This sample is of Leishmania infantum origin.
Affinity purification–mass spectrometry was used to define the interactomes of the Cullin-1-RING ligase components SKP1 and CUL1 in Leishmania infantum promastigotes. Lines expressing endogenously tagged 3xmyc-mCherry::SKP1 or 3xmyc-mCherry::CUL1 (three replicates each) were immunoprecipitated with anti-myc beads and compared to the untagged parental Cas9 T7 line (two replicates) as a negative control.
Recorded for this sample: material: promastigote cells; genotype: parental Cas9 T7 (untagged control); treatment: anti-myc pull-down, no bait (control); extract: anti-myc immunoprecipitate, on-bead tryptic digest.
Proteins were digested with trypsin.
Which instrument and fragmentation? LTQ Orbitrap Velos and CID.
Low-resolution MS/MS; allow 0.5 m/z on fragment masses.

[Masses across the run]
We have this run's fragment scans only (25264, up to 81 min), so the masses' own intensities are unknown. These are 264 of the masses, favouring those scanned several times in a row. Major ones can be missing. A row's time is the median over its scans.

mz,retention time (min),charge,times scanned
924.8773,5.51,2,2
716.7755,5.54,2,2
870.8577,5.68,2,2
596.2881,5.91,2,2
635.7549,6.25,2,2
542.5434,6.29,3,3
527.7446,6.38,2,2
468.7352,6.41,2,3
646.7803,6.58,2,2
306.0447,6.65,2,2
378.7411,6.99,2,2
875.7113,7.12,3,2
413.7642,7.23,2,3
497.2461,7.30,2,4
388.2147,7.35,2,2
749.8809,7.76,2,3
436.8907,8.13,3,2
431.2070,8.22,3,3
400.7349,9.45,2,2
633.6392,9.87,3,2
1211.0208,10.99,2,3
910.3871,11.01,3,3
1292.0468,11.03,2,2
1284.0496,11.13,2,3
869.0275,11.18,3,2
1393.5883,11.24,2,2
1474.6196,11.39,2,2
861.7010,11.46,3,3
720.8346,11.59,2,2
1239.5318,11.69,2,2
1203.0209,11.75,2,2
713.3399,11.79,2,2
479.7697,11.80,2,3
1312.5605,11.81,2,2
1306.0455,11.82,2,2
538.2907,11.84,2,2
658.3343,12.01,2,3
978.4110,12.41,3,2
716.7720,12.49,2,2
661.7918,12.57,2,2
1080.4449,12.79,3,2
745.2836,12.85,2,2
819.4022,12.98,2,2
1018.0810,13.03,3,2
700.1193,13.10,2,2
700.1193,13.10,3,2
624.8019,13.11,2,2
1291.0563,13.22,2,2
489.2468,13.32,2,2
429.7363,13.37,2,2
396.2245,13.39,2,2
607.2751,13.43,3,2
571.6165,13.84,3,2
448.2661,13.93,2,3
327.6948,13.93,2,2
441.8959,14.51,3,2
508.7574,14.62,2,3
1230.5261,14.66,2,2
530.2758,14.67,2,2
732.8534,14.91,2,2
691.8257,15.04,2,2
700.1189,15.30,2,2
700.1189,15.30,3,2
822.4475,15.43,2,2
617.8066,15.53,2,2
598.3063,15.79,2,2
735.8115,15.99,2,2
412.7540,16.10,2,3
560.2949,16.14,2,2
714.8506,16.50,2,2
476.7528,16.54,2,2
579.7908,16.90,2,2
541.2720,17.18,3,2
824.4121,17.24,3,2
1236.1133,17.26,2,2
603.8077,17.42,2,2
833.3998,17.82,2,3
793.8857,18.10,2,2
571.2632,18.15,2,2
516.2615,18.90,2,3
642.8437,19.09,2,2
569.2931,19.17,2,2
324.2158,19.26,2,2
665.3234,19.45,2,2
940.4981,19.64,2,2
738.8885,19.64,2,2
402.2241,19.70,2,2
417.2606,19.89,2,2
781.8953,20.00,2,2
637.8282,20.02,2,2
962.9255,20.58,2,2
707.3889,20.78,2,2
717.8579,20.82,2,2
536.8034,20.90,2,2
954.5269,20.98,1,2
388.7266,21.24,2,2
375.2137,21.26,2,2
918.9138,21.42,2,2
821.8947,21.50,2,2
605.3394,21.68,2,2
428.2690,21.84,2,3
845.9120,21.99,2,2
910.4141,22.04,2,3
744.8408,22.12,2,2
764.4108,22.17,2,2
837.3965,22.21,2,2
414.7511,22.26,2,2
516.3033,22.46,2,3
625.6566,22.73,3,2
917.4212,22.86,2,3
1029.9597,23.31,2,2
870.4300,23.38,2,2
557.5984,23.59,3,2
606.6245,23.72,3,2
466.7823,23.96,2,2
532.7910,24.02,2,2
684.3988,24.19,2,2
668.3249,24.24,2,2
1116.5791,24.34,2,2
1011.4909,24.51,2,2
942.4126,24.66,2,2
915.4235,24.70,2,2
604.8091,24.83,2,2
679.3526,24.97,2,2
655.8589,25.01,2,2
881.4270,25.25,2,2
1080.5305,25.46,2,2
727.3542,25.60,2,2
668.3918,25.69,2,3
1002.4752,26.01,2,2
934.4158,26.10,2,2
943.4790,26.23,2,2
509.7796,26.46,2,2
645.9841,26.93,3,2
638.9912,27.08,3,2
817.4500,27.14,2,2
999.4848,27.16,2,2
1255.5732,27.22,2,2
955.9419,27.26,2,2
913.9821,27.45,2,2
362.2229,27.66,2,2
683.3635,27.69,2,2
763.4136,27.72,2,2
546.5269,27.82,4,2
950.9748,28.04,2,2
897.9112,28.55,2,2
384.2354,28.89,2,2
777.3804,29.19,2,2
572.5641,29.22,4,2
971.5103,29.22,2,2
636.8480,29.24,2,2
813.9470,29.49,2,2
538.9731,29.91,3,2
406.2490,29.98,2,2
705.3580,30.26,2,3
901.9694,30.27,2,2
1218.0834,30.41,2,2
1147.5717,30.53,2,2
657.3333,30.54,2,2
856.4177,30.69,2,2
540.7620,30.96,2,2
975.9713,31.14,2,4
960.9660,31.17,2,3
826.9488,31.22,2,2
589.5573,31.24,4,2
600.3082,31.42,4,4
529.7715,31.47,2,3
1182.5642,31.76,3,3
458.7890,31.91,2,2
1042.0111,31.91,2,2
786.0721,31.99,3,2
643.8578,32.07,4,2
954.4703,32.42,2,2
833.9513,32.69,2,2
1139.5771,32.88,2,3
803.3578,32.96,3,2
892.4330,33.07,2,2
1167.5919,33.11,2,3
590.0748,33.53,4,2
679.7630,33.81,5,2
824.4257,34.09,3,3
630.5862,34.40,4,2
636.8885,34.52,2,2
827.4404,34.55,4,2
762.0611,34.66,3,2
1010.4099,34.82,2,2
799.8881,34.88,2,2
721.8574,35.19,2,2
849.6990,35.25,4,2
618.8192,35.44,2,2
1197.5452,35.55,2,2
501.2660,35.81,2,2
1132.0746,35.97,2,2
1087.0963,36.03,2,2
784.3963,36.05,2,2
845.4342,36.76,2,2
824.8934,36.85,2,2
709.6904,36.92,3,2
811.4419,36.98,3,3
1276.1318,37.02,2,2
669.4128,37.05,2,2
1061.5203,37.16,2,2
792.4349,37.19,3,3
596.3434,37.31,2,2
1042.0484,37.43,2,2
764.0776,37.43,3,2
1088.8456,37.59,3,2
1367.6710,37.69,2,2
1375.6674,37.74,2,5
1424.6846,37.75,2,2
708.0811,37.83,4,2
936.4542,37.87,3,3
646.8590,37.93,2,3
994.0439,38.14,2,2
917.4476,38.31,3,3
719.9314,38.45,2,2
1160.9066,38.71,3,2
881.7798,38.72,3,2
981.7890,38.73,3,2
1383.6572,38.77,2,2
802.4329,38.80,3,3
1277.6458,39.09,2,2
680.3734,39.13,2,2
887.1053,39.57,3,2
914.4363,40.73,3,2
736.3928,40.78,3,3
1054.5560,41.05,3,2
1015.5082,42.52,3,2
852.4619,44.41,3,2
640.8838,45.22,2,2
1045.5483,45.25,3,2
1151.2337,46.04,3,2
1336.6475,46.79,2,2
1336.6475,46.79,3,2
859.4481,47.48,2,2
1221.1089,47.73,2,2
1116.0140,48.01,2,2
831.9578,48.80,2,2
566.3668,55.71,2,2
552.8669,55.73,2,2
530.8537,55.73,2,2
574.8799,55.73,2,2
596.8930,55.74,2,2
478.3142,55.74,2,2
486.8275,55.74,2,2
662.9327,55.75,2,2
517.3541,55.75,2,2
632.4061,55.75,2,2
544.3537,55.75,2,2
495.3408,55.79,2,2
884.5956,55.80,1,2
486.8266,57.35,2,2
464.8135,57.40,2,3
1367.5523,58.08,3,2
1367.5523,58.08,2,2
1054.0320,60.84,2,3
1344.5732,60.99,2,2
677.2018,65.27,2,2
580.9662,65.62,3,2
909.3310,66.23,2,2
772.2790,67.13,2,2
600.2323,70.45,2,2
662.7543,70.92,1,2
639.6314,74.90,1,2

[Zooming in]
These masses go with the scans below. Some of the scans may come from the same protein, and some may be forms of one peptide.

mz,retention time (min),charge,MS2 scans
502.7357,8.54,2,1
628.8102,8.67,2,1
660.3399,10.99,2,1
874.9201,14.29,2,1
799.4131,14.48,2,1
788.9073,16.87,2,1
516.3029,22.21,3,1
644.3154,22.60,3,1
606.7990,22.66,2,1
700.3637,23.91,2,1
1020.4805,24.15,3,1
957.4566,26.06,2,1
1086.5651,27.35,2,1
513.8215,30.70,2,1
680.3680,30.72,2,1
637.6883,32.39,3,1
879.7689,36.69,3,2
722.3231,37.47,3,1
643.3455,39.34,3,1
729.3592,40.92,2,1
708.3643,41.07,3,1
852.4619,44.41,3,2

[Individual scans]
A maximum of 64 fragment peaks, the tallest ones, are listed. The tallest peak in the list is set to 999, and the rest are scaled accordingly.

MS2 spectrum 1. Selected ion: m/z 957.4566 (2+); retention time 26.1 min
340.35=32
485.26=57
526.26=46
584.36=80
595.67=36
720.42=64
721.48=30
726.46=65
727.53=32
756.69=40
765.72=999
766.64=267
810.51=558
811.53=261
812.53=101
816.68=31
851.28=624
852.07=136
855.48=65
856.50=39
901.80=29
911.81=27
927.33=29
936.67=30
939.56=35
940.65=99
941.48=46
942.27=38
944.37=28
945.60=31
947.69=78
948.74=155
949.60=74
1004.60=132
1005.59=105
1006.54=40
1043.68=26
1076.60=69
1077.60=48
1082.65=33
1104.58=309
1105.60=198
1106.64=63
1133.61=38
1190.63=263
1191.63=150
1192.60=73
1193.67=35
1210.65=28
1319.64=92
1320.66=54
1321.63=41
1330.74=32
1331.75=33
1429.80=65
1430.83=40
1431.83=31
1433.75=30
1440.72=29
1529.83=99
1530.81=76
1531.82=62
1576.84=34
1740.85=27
Candidate peptides:
* (pyro)-QSSVPLEGEGHPEVFYR | 99%
Identified fragments:
ion	m/z
y3	485.26
y4	584.36
y13^2	765.72
y6	810.51
y6 13C	811.53
a10	939.56
y7	947.69
precursor-H2O^2	948.74
y8	1004.60
y8 13C	1005.59
a11	1076.60
b11	1104.58
b11 13C	1105.60
y9	1133.61
y10	1190.63
y10 13C	1191.63
y11	1319.64
y11 13C	1320.66
b13	1330.74
b13 13C	1331.75
b14	1429.80
b14 13C	1430.83
y13	1529.83
y13 13C	1530.81
b15	1576.84

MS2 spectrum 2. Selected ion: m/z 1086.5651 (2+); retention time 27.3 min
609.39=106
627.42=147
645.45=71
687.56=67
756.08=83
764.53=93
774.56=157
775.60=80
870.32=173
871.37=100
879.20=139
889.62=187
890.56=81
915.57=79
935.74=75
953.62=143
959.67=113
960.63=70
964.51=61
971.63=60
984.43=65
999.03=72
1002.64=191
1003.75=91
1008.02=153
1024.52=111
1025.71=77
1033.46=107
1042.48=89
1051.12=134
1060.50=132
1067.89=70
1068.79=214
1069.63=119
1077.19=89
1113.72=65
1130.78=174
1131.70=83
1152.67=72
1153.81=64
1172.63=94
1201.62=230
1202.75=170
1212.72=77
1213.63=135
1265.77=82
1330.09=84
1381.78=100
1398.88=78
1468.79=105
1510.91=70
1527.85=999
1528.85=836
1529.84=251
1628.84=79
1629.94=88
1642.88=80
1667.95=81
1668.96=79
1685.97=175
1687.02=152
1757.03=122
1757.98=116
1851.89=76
Candidate peptides:
* ASSGIAGTPTQAQIDSGVLDGVK | 99%
Identified fragments:
ion	m/z
b8-H2O	627.42
b8	645.45
y7	687.56
y15^2	764.53
y8	774.56
y8 13C	775.60
y18^2	879.20
y9	889.62
y9 13C	890.56
y19^2	935.74
b11-H2O	953.62
b11	971.63
y10	1002.64
y10 13C	1003.75
b12-H2O	1024.52
b12 or y22-H2O^2	1042.48
y22^2	1051.12
y11-NH3	1113.72
y11	1130.78
y11 13C	1131.70
b13-H2O	1152.67
b13-H2O 13C	1153.81
y12	1201.62
y12 13C	1202.75
b14-H2O	1265.77
b15-NH3	1381.78
b15	1398.88
b16-NH3	1468.79
y15-NH3	1510.91
y15	1527.85
y15 13C	1528.85
y16	1628.84
y16 13C	1629.94
y17-H2O	1667.95
y17	1685.97
y17 13C	1687.02
y18	1757.03
y18 13C	1757.98

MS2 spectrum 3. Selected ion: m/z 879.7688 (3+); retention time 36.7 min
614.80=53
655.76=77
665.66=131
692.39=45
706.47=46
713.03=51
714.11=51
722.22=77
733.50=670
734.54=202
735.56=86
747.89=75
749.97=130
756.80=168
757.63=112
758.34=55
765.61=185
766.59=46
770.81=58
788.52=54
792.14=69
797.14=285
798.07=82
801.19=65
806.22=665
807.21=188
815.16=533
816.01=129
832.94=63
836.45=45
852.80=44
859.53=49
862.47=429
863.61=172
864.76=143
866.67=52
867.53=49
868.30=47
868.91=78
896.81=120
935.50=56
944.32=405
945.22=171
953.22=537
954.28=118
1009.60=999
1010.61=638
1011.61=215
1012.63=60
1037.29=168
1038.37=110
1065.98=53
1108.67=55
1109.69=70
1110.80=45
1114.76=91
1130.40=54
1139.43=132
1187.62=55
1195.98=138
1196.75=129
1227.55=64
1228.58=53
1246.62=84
Candidate peptides:
* AYHEQLSVADITNSVFEPAGM(ox)LTK | 90%
Identified fragments:
ion	m/z
y7	733.50
y7 13C	734.54
b14^2	765.61
b15-H2O^2	806.22
b15^2	815.16
y8	862.47
y8 13C	863.61
b17-H2O^2	944.32
b17^2	953.22
y9	1009.60
y9 13C	1010.61
b19^2	1037.29
y10	1108.67
b10	1114.76
b21^2	1139.43
b22^2 or y11	1195.98
b11	1227.55
b11 13C	1228.58

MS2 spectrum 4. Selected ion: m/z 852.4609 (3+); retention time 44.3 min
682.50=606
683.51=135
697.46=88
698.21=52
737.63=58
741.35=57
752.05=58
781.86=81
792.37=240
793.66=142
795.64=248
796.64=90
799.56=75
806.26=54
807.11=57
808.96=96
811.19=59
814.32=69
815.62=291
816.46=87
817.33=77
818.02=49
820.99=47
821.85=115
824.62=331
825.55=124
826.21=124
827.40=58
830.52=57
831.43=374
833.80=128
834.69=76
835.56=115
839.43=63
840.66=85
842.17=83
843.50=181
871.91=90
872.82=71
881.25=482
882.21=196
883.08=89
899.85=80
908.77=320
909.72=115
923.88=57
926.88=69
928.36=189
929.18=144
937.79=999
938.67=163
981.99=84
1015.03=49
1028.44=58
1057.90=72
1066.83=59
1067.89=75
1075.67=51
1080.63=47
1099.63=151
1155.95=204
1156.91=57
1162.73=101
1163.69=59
Candidate peptides:
* HLYASGYPWSPTESALIPLILAR | 90%
Identified fragments:
ion	m/z
y6	682.50
y6 13C	683.51
y13^2	697.46
b7	792.37
y7	795.64
y7 13C	796.64
b15-H2O^2	815.62
b15^2	824.62
b16^2	881.25
y8	908.77
y8 13C	909.72
b17^2	937.79
y10	1066.83
b9	1075.67
b21^2	1155.95
b10	1162.73
b10 13C	1163.69

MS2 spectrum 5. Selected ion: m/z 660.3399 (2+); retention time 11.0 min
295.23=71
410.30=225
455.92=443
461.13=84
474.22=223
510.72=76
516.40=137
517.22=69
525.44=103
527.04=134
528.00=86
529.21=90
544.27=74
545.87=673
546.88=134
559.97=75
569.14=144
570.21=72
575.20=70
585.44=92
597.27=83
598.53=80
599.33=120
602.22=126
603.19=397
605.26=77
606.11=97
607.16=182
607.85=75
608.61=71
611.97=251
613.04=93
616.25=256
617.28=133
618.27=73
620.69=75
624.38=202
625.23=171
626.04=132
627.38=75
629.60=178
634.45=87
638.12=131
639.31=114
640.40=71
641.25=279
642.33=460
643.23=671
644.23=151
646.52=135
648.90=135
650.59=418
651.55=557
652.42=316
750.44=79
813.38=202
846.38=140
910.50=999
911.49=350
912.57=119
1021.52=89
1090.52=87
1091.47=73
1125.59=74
Candidate peptides:
* PPSQPPIEGGANR | 99%
Identified fragments:
ion	m/z
b4	410.30
y9^2	455.92
y5	474.22
y10-H2O^2	510.72
y6	603.19
y12^2	611.97
precursor-H2O^2	651.55
y8	813.38
b8	846.38
y9	910.50
y9 13C	911.49
y10-NH3	1021.52
y11	1125.59

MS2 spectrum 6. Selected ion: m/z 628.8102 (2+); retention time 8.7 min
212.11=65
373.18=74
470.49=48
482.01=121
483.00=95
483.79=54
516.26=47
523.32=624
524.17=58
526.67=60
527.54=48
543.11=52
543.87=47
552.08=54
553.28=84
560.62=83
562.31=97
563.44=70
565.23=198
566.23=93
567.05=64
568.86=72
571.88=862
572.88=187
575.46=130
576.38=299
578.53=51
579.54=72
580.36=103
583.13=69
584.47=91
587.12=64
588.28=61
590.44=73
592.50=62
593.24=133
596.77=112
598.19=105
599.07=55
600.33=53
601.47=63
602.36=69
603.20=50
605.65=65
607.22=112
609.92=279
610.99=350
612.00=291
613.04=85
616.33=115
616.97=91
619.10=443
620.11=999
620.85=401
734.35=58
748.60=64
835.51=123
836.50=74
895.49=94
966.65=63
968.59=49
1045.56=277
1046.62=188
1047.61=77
Candidate peptides:
* NPPISEGSAGAEK | 98%
Identified fragments:
ion	m/z
b2	212.11
y11^2	523.32
y6	562.31
y12^2	571.88
y7-NH3	602.36
y7	619.10
precursor-H2O^2	620.11
y9 or b9-H2O	835.51
y11	1045.56
y11 13C	1046.62

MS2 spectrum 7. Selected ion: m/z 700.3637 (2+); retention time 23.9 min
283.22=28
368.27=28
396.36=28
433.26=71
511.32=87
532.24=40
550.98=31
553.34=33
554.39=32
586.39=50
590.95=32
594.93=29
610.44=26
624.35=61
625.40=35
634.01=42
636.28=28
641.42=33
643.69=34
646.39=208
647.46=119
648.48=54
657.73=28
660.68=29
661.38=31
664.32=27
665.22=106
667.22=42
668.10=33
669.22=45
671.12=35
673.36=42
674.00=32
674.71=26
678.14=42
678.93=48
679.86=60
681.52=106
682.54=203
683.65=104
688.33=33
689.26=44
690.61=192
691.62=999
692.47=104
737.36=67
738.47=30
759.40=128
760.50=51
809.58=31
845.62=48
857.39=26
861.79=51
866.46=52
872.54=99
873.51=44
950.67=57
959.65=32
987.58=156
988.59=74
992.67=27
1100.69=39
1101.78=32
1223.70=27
Candidate peptides:
* QGNIDLINVEER | 99%
Identified fragments:
ion	m/z
b3-NH3	283.22
b4-NH3	396.36
y3	433.26
b5-NH3	511.32
y4	532.24
b6-NH3	624.35
b6	641.42
y5	646.39
precursor-H2O^2	691.62
b7-NH3	737.36
b7-NH3 13C	738.47
y6	759.40
y6 13C	760.50
y7	872.54
y7 13C	873.51
y8	987.58
y8 13C	988.59
y9	1100.69
y9 13C	1101.78

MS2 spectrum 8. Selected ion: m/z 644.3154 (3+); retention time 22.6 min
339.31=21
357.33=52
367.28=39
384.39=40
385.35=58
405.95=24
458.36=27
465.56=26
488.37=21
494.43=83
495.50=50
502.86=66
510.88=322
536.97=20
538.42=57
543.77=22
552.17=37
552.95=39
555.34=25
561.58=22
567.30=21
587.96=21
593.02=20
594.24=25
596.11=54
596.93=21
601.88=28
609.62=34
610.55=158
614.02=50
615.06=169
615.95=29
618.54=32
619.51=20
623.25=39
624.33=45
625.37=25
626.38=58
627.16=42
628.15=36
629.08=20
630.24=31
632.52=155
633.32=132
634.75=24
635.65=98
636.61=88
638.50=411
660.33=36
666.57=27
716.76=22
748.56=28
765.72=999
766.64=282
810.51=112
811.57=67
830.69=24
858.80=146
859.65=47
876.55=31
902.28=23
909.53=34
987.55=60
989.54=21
Candidate peptides:
* QSSVPLEGEGHPEVFYR | 99%
Identified fragments:
ion	m/z
y13^3	510.88
precursor-H2O^3	638.50
y13^2	765.72
y6	810.51
y6 13C	811.57
y15^2	858.80

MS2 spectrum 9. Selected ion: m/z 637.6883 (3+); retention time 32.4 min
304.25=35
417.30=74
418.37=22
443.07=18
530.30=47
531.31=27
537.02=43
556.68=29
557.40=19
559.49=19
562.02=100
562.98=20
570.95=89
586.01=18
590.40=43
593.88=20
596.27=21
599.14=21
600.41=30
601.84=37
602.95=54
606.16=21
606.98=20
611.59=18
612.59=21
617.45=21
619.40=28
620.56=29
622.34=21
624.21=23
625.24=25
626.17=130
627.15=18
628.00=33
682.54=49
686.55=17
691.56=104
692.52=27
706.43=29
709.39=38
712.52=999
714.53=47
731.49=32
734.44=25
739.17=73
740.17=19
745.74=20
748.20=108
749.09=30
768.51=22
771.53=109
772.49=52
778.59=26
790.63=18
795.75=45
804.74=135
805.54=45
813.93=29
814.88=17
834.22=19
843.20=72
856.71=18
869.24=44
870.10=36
Candidate peptides:
* VFHAVGGGTGSGLGALLLER | 99%
Identified fragments:
ion	m/z
y2	304.25
y3	417.30
y3 13C	418.37
y4	530.30
b13-H2O^2	562.02
b13^2	570.95
b15-H2O^2	626.17
b16^2	691.56
y6	714.53
b17^2	748.20
y7	771.53
y7 13C	772.49
b18^2	804.74

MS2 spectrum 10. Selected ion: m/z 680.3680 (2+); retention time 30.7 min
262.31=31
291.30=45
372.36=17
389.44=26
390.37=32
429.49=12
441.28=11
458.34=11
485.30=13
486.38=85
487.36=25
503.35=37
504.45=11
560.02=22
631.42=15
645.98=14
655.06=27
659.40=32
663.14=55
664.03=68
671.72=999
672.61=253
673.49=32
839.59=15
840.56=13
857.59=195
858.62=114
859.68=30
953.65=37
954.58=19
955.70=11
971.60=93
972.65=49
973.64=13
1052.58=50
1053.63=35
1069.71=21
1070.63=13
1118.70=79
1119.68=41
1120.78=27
Candidate peptides:
* QLFNPEQLVSGK | 99%
Identified fragments:
ion	m/z
y3	291.30
b3	389.44
y4	390.37
b4-NH3 or y5-NH3	486.38
y10^2	560.02
precursor-H2O^2	671.72
y8	857.59
y8 13C	858.62
y9	971.60
y9 13C	972.65
b9-NH3	1052.58
b9-NH3 13C	1053.63
b9	1069.71
b9 13C	1070.63
y10	1118.70
y10 13C	1119.68

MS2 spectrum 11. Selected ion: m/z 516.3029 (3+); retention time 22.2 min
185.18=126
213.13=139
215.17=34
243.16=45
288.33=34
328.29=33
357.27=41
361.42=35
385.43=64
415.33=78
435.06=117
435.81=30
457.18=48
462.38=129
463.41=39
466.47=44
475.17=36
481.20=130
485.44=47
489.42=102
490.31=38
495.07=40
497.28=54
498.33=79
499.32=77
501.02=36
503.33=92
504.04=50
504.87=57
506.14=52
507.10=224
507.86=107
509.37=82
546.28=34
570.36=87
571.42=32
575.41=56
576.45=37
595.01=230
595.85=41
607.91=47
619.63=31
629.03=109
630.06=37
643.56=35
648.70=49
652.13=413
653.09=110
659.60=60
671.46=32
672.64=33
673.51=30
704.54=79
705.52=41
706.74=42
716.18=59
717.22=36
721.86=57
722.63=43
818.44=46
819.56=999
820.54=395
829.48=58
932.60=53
Candidate peptides:
* IHRLTPLGERQAR | 75%
Identified fragments:
ion	m/z
y7^2	415.33
b4-NH3	503.33
b9^2	509.37
y7	829.48

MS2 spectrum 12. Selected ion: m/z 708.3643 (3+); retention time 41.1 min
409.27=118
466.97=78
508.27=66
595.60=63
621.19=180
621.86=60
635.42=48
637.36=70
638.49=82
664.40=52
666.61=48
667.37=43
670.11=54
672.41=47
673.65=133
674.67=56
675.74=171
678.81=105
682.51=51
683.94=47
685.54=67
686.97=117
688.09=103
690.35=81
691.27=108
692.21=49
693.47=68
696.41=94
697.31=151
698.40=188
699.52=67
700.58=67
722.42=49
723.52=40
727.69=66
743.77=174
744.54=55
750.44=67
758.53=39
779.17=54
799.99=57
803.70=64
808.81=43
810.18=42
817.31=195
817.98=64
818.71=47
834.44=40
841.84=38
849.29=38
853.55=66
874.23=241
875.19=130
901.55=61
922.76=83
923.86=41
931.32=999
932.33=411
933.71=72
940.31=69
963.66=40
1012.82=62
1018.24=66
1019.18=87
Candidate peptides:
* VYNNFNMYLTLLEVPHR | 99%
Identified fragments:
ion	m/z
y3	409.27
y4	508.27
y5	637.36
b5	638.49
y16^3	675.74
y12^2 or b12^2	743.77
y6	750.44
y13^2	817.31
y14^2	874.23
y15^2	931.32

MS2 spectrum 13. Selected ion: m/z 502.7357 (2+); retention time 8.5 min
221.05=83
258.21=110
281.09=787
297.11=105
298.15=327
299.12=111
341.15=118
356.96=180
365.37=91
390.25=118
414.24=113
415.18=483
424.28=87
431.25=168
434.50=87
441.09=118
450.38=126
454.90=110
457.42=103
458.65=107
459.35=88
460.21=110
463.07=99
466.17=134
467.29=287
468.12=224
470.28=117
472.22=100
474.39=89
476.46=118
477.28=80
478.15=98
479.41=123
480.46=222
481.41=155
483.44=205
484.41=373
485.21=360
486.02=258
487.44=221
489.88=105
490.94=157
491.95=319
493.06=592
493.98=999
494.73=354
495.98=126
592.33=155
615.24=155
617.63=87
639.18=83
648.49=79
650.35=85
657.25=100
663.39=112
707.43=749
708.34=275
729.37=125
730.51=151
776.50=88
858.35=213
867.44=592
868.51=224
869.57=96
Candidate peptides:
* HC(cam)GFLNEK | 99%
Identified fragments:
ion	m/z
y2-H2O	258.21
b2	298.15
y3	390.25
precursor-H2O^2	493.98
b5	615.24
y5	650.35
y6	707.43
y6 13C	708.34
b6	729.37
b7	858.35
y7	867.44
y7 13C	868.51

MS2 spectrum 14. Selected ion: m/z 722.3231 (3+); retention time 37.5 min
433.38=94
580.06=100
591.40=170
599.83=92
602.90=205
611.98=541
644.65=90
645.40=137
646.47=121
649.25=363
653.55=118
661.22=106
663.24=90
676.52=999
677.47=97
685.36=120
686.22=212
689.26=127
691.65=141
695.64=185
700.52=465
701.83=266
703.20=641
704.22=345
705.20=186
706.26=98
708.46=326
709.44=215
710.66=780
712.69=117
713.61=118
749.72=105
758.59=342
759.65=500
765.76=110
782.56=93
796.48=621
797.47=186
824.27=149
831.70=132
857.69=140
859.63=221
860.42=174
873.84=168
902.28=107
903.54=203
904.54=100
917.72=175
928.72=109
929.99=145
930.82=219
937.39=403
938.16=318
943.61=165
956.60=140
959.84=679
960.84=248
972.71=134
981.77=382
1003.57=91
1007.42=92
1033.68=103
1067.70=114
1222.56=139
Candidate peptides:
* C(cam)IGVEDDAFNTFFSETGAGK | 90%
Identified fragments:
ion	m/z
y5	433.38
y11^2	580.06
b11^2	611.98
y7	649.25
y12^2	653.55
b12-H2O^2	676.52
b12^2	685.36
b13^2	758.59
y8	796.48
y8 13C	797.47
b16^2 or y17^2	917.72
y9	943.61
b18^2	981.77
b9	1007.42
b11	1222.56

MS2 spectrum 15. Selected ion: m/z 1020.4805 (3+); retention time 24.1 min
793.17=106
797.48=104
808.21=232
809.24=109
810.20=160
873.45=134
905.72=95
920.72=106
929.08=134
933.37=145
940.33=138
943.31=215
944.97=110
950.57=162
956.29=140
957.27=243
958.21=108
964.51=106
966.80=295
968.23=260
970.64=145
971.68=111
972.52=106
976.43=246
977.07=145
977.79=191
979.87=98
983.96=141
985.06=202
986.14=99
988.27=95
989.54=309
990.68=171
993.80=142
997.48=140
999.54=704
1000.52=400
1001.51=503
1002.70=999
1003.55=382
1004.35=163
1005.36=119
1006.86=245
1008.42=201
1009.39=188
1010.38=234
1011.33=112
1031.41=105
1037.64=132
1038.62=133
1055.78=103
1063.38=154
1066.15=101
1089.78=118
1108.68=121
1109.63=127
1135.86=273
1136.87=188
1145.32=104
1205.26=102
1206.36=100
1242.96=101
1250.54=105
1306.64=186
Candidate peptides:
* HQYC(cam)SLPLPPEPSSSAGAAASDSVSNSDVK with an M+1 precursor | 55%
Identified fragments:
ion	m/z
y20^2 or y9-NH3	933.37
y9	950.57
b8	999.54
b8 13C	1000.52
b20-H2O^2	1002.70
y10	1037.64
y11	1108.68
y13	1250.54

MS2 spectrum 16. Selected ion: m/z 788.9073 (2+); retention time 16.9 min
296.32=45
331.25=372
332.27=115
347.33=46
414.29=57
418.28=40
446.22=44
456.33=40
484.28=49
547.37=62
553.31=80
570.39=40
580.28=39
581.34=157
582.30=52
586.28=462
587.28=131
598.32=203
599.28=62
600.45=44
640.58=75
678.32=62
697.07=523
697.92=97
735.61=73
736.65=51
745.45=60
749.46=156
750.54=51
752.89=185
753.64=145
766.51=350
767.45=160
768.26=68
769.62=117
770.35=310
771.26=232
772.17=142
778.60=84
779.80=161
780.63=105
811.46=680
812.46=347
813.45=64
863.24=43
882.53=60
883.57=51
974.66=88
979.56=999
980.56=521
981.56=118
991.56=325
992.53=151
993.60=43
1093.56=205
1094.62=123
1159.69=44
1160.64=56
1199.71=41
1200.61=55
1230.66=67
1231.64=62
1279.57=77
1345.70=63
Candidate peptides:
* AILGENPAPQPAADGR | 99%
Identified fragments:
ion	m/z
y3	347.33
y4	418.28
a5	456.33
b5	484.28
y11^2	547.37
a6	570.39
b6-H2O	580.28
b6-NH3	581.34
b6-NH3 13C	582.30
y6	586.28
y6 13C	587.28
b6	598.32
b6 13C	599.28
y13^2	640.58
b7-NH3	678.32
y14^2	697.07
b8-NH3	749.46
b8-NH3 13C	750.54
y15^2	753.64
b8	766.51
b8 13C	767.45
precursor-H2O^2	779.80
y8	811.46
y8 13C	812.46
y9	882.53
y10	979.56
y10 13C	980.56
b10	991.56
b10 13C	992.53
y11	1093.56
y11 13C	1094.62
b12	1159.69
b13	1230.66
b13 13C	1231.64
y13	1279.57
b14	1345.70

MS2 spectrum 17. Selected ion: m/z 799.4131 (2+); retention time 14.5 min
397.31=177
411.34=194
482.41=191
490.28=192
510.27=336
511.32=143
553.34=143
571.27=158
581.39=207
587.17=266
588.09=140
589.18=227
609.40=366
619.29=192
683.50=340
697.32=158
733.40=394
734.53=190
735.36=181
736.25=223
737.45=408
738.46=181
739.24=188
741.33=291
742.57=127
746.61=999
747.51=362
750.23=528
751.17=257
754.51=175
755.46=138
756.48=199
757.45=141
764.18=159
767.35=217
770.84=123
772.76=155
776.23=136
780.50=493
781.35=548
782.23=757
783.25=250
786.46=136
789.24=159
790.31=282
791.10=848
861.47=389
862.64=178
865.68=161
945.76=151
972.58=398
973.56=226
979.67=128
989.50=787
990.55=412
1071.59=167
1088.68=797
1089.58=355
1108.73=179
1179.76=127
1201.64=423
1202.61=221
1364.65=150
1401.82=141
Candidate peptides:
* VPAELVQQNEANASK | 99%
Identified fragments:
ion	m/z
b4	397.31
a5	482.41
y5	490.28
b5	510.27
b5 13C	511.32
a6	581.39
b6	609.40
y6	619.29
y7	733.40
y7 13C	734.53
b7	737.45
b7 13C	738.46
y14^2	750.23
precursor-H2O^2	790.31
y8	861.47
y8 13C	862.64
b9	979.67
y9	989.50
y9 13C	990.55
y10-NH3	1071.59
y10	1088.68
y10 13C	1089.58
b10	1108.73
b11	1179.76
y11	1201.64
y11 13C	1202.61
b13	1364.65
y13	1401.82

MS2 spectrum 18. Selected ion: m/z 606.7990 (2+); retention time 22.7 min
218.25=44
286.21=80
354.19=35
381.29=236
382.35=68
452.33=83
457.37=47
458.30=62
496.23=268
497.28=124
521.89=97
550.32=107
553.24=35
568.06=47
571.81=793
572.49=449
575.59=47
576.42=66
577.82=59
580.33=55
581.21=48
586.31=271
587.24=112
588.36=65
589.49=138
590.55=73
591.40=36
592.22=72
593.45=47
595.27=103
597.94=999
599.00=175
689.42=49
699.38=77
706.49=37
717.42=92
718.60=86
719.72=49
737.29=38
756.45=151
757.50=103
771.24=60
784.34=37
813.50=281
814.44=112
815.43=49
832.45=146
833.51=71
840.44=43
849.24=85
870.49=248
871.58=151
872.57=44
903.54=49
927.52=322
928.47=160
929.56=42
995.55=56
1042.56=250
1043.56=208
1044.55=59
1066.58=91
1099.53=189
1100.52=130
Candidate peptides:
* LGDGGGFIDYAK | 99%
Identified fragments:
ion	m/z
y2	218.25
b3	286.21
y3	381.29
b6	457.37
y4	496.23
y10^2	521.89
y11^2	550.32
a7	576.42
b7-H2O	586.31
b7-H2O 13C	587.24
precursor-H2O^2	597.94
a8	689.42
b8-H2O	699.38
b8	717.42
y6	756.45
y7	813.50
b9	832.45
b9 13C	833.51
y8	870.49
y8 13C	871.58
y9	927.52
y9 13C	928.47
b10	995.55
y10	1042.56
y10 13C	1043.56
b11	1066.58
y11	1099.53
y11 13C	1100.52

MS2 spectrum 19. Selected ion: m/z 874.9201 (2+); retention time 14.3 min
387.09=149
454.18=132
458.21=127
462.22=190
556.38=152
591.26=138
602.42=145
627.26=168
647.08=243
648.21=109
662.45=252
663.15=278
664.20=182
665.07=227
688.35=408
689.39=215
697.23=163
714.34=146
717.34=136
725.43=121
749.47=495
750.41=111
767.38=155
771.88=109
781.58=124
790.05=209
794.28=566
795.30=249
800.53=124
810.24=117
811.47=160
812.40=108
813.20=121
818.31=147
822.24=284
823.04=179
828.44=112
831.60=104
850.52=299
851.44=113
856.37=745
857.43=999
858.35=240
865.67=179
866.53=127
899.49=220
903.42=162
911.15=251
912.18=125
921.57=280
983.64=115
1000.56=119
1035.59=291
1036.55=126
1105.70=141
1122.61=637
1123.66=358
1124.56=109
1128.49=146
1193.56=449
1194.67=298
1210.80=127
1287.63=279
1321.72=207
Candidate peptides:
* AVEQQASNATSAESDLK | 99%
Identified fragments:
ion	m/z
y4	462.22
b5	556.38
y5	591.26
b6	627.26
y6	662.45
b7	714.34
y14^2	725.43
y7	749.47
y7 13C	750.41
y15^2	790.05
a8	800.53
b8-NH3	811.47
b8-NH3 13C	812.40
b8	828.44
y8	850.52
y8 13C	851.44
b9	899.49
y9	921.57
b10	1000.56
y10	1035.59
y10 13C	1036.55
y11	1122.61
y11 13C	1123.66
y12	1193.56
y12 13C	1194.67
b13	1287.63
y13	1321.72

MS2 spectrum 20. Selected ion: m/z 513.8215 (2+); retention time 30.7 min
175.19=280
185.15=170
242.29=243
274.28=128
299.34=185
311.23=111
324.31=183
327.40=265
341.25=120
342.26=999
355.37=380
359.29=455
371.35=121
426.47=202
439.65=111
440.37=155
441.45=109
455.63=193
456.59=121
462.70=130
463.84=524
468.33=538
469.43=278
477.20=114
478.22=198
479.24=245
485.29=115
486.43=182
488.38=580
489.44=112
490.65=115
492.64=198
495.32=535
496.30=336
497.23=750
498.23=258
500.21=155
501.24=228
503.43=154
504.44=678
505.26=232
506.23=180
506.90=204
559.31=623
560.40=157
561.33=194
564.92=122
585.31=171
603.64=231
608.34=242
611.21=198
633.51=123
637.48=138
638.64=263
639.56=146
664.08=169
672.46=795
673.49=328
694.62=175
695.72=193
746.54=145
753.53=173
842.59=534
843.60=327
Candidate peptides:
* AIGLLADVVR | 99%
Identified fragments:
ion	m/z
y1	175.19
b2	185.15
b3	242.29
y2	274.28
a4	327.40
b4	355.37
b5	468.33
y4	488.38
y4 13C	489.44
y5	559.31
y5 13C	560.40
y6	672.46
y6 13C	673.49
b8	753.53
y8	842.59
y8 13C	843.60

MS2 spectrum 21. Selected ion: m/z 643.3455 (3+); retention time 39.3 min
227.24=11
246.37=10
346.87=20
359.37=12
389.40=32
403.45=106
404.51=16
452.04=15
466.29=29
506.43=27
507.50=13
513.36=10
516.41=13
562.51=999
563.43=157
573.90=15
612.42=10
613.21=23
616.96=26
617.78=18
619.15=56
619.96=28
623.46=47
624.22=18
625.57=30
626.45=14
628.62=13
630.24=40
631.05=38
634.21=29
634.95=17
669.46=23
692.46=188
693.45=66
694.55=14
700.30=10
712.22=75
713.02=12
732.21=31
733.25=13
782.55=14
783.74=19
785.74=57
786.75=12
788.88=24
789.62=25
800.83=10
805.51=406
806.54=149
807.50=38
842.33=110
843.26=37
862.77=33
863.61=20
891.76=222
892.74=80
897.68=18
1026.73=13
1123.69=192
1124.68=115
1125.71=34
Candidate peptides:
* HSGLAPEIPEDLYFLVK | 99%
Identified fragments:
ion	m/z
b7^2	346.87
b8^2	403.45
b5	466.29
y4	506.43
y9^2	562.51
y10^2	619.15
y5	669.46
b7	692.46
b7 13C	693.45
b13^2	712.22
y12^2	732.21
b14^2	785.74
b8	805.51
b8 13C	806.54
b15^2	842.33
b16^2	891.76
y9	1123.69
y9 13C	1124.68

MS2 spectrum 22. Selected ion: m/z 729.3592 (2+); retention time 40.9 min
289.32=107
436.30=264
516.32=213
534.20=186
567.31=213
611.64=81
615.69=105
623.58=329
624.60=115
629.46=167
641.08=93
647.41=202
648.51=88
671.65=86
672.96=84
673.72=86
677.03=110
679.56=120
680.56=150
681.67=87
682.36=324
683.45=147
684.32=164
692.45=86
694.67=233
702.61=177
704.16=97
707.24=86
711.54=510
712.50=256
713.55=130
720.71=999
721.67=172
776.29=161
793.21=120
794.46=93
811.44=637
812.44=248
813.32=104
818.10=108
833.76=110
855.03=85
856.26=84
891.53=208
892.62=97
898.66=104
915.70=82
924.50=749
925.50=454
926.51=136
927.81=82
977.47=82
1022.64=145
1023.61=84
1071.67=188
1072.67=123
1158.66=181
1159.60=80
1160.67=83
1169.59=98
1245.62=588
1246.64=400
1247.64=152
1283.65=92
Candidate peptides:
* VLSSFIEDMFNR | 99%
Identified fragments:
ion	m/z
y2	289.32
y3	436.30
b5-H2O	516.32
y4	567.31
y10^2	623.58
b6-H2O	629.46
b6	647.41
b6 13C	648.51
y5	682.36
y5 13C	683.45
precursor-H2O^2	720.71
y6	811.44
y6 13C	812.44
b8	891.53
b8 13C	892.62
y7	924.50
y7 13C	925.50
b9	1022.64
b9 13C	1023.61
y8	1071.67
y8 13C	1072.67
y9	1158.66
y9 13C	1159.60
b10	1169.59
y10	1245.62
y10 13C	1246.64
b11	1283.65

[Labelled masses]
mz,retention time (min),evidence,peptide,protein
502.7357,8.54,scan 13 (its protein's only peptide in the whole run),HC(cam)GFLNEK,60S_ribosomal_protein_L28_-_putative (A0A6L0WUE6) (rests on one peptide)
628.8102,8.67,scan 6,NPPISEGSAGAEK,"Sodium stibogluconate resistance protein, putative (A4I6I2)"
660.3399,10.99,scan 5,PPSQPPIEGGANR,Flavoprotein_subunit-like_protein (A0A6L0WII9)
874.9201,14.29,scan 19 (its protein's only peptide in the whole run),AVEQQASNATSAESDLK,Vps53-like_domain_protein (A0A6L0X9Q7) (rests on one peptide)
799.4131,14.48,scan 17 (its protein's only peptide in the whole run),VPAELVQQNEANASK,Ribonucleoprotein_p18_-_mitochondrial_precursor_-_putative (A0A6L0X1V2) (rests on one peptide)
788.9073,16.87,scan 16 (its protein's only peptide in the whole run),AILGENPAPQPAADGR,Elongation of fatty acids protein (A4HW10) (rests on one peptide)
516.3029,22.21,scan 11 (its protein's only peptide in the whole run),IHRLTPLGERQAR (uncertain),"Serine/threonine-protein phosphatase PGAM5, mitochondrial (A0A6L0XTS9), if the peptide is right (rests on one peptide)"
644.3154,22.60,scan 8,QSSVPLEGEGHPEVFYR,"Sodium stibogluconate resistance protein, putative (A4I6I2)"
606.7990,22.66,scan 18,LGDGGGFIDYAK,"Sodium stibogluconate resistance protein, putative (A4I6I2)"
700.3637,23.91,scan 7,QGNIDLINVEER,40S ribosomal protein S12 (A0A6L0WM77)
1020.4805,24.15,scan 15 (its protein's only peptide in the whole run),HQYC(cam)SLPLPPEPSSSAGAAASDSVSNSDVK with an M+1 precursor (uncertain),"Adenosine_monophosphate_deaminase_-_putative (A0A6L0WLI5), if the peptide is right (rests on one peptide)"
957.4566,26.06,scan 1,(pyro)-QSSVPLEGEGHPEVFYR,"Sodium stibogluconate resistance protein, putative (A4I6I2)"
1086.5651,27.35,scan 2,ASSGIAGTPTQAQIDSGVLDGVK,Flavoprotein_subunit-like_protein (A0A6L0WII9)
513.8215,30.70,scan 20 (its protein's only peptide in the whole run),AIGLLADVVR,Mitochondrial_processing_peptidase_-_beta_subunit_-_putative (A0A6L0XV12) (rests on one peptide)
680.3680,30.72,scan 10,QLFNPEQLVSGK,Tubulin alpha chain (E9AGK7)
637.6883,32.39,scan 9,VFHAVGGGTGSGLGALLLER,Tubulin alpha chain (E9AGK7)
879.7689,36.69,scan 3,AYHEQLSVADITNSVFEPAGM(ox)LTK,Tubulin alpha chain (E9AGK7)
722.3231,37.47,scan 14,C(cam)IGVEDDAFNTFFSETGAGK,Tubulin alpha chain (E9AGK7)
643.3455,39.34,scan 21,HSGLAPEIPEDLYFLVK,40S_ribosomal_protein_S13_-_putative (A0A6L0X995)
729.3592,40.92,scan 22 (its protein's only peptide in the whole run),VLSSFIEDMFNR,Histone H2B (A0A6L0XI81) (rests on one peptide)
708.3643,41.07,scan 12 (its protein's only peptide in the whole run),VYNNFNMYLTLLEVPHR,NADH-cytochrome b5 reductase (A0A6L0WS38) (rests on one peptide)
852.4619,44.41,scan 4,HLYASGYPWSPTESALIPLILAR,"Sodium stibogluconate resistance protein, putative (A4I6I2)"

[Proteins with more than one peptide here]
- Scans 1, 4, 6, 8 and 18: 4 peptides of Sodium stibogluconate resistance protein, putative (LinJ_31_3400, A4I6I2). These scans cover residues 44-60, 257-268, 420-442 and 551-563 of its 660 residues.
- Scans 2 and 5: 2 peptides of Flavoprotein_subunit-like_protein (LINF_070013900, A0A6L0WII9). These scans cover residues 2-14 and 54-76 of its 671 residues.
- Scans 3, 9, 10 and 14: 4 peptides of Tubulin alpha chain (LINJ_13_1460, E9AGK7). These scans cover residues 80-99, 124-135, 176-195 and 320-343 of its 490 residues.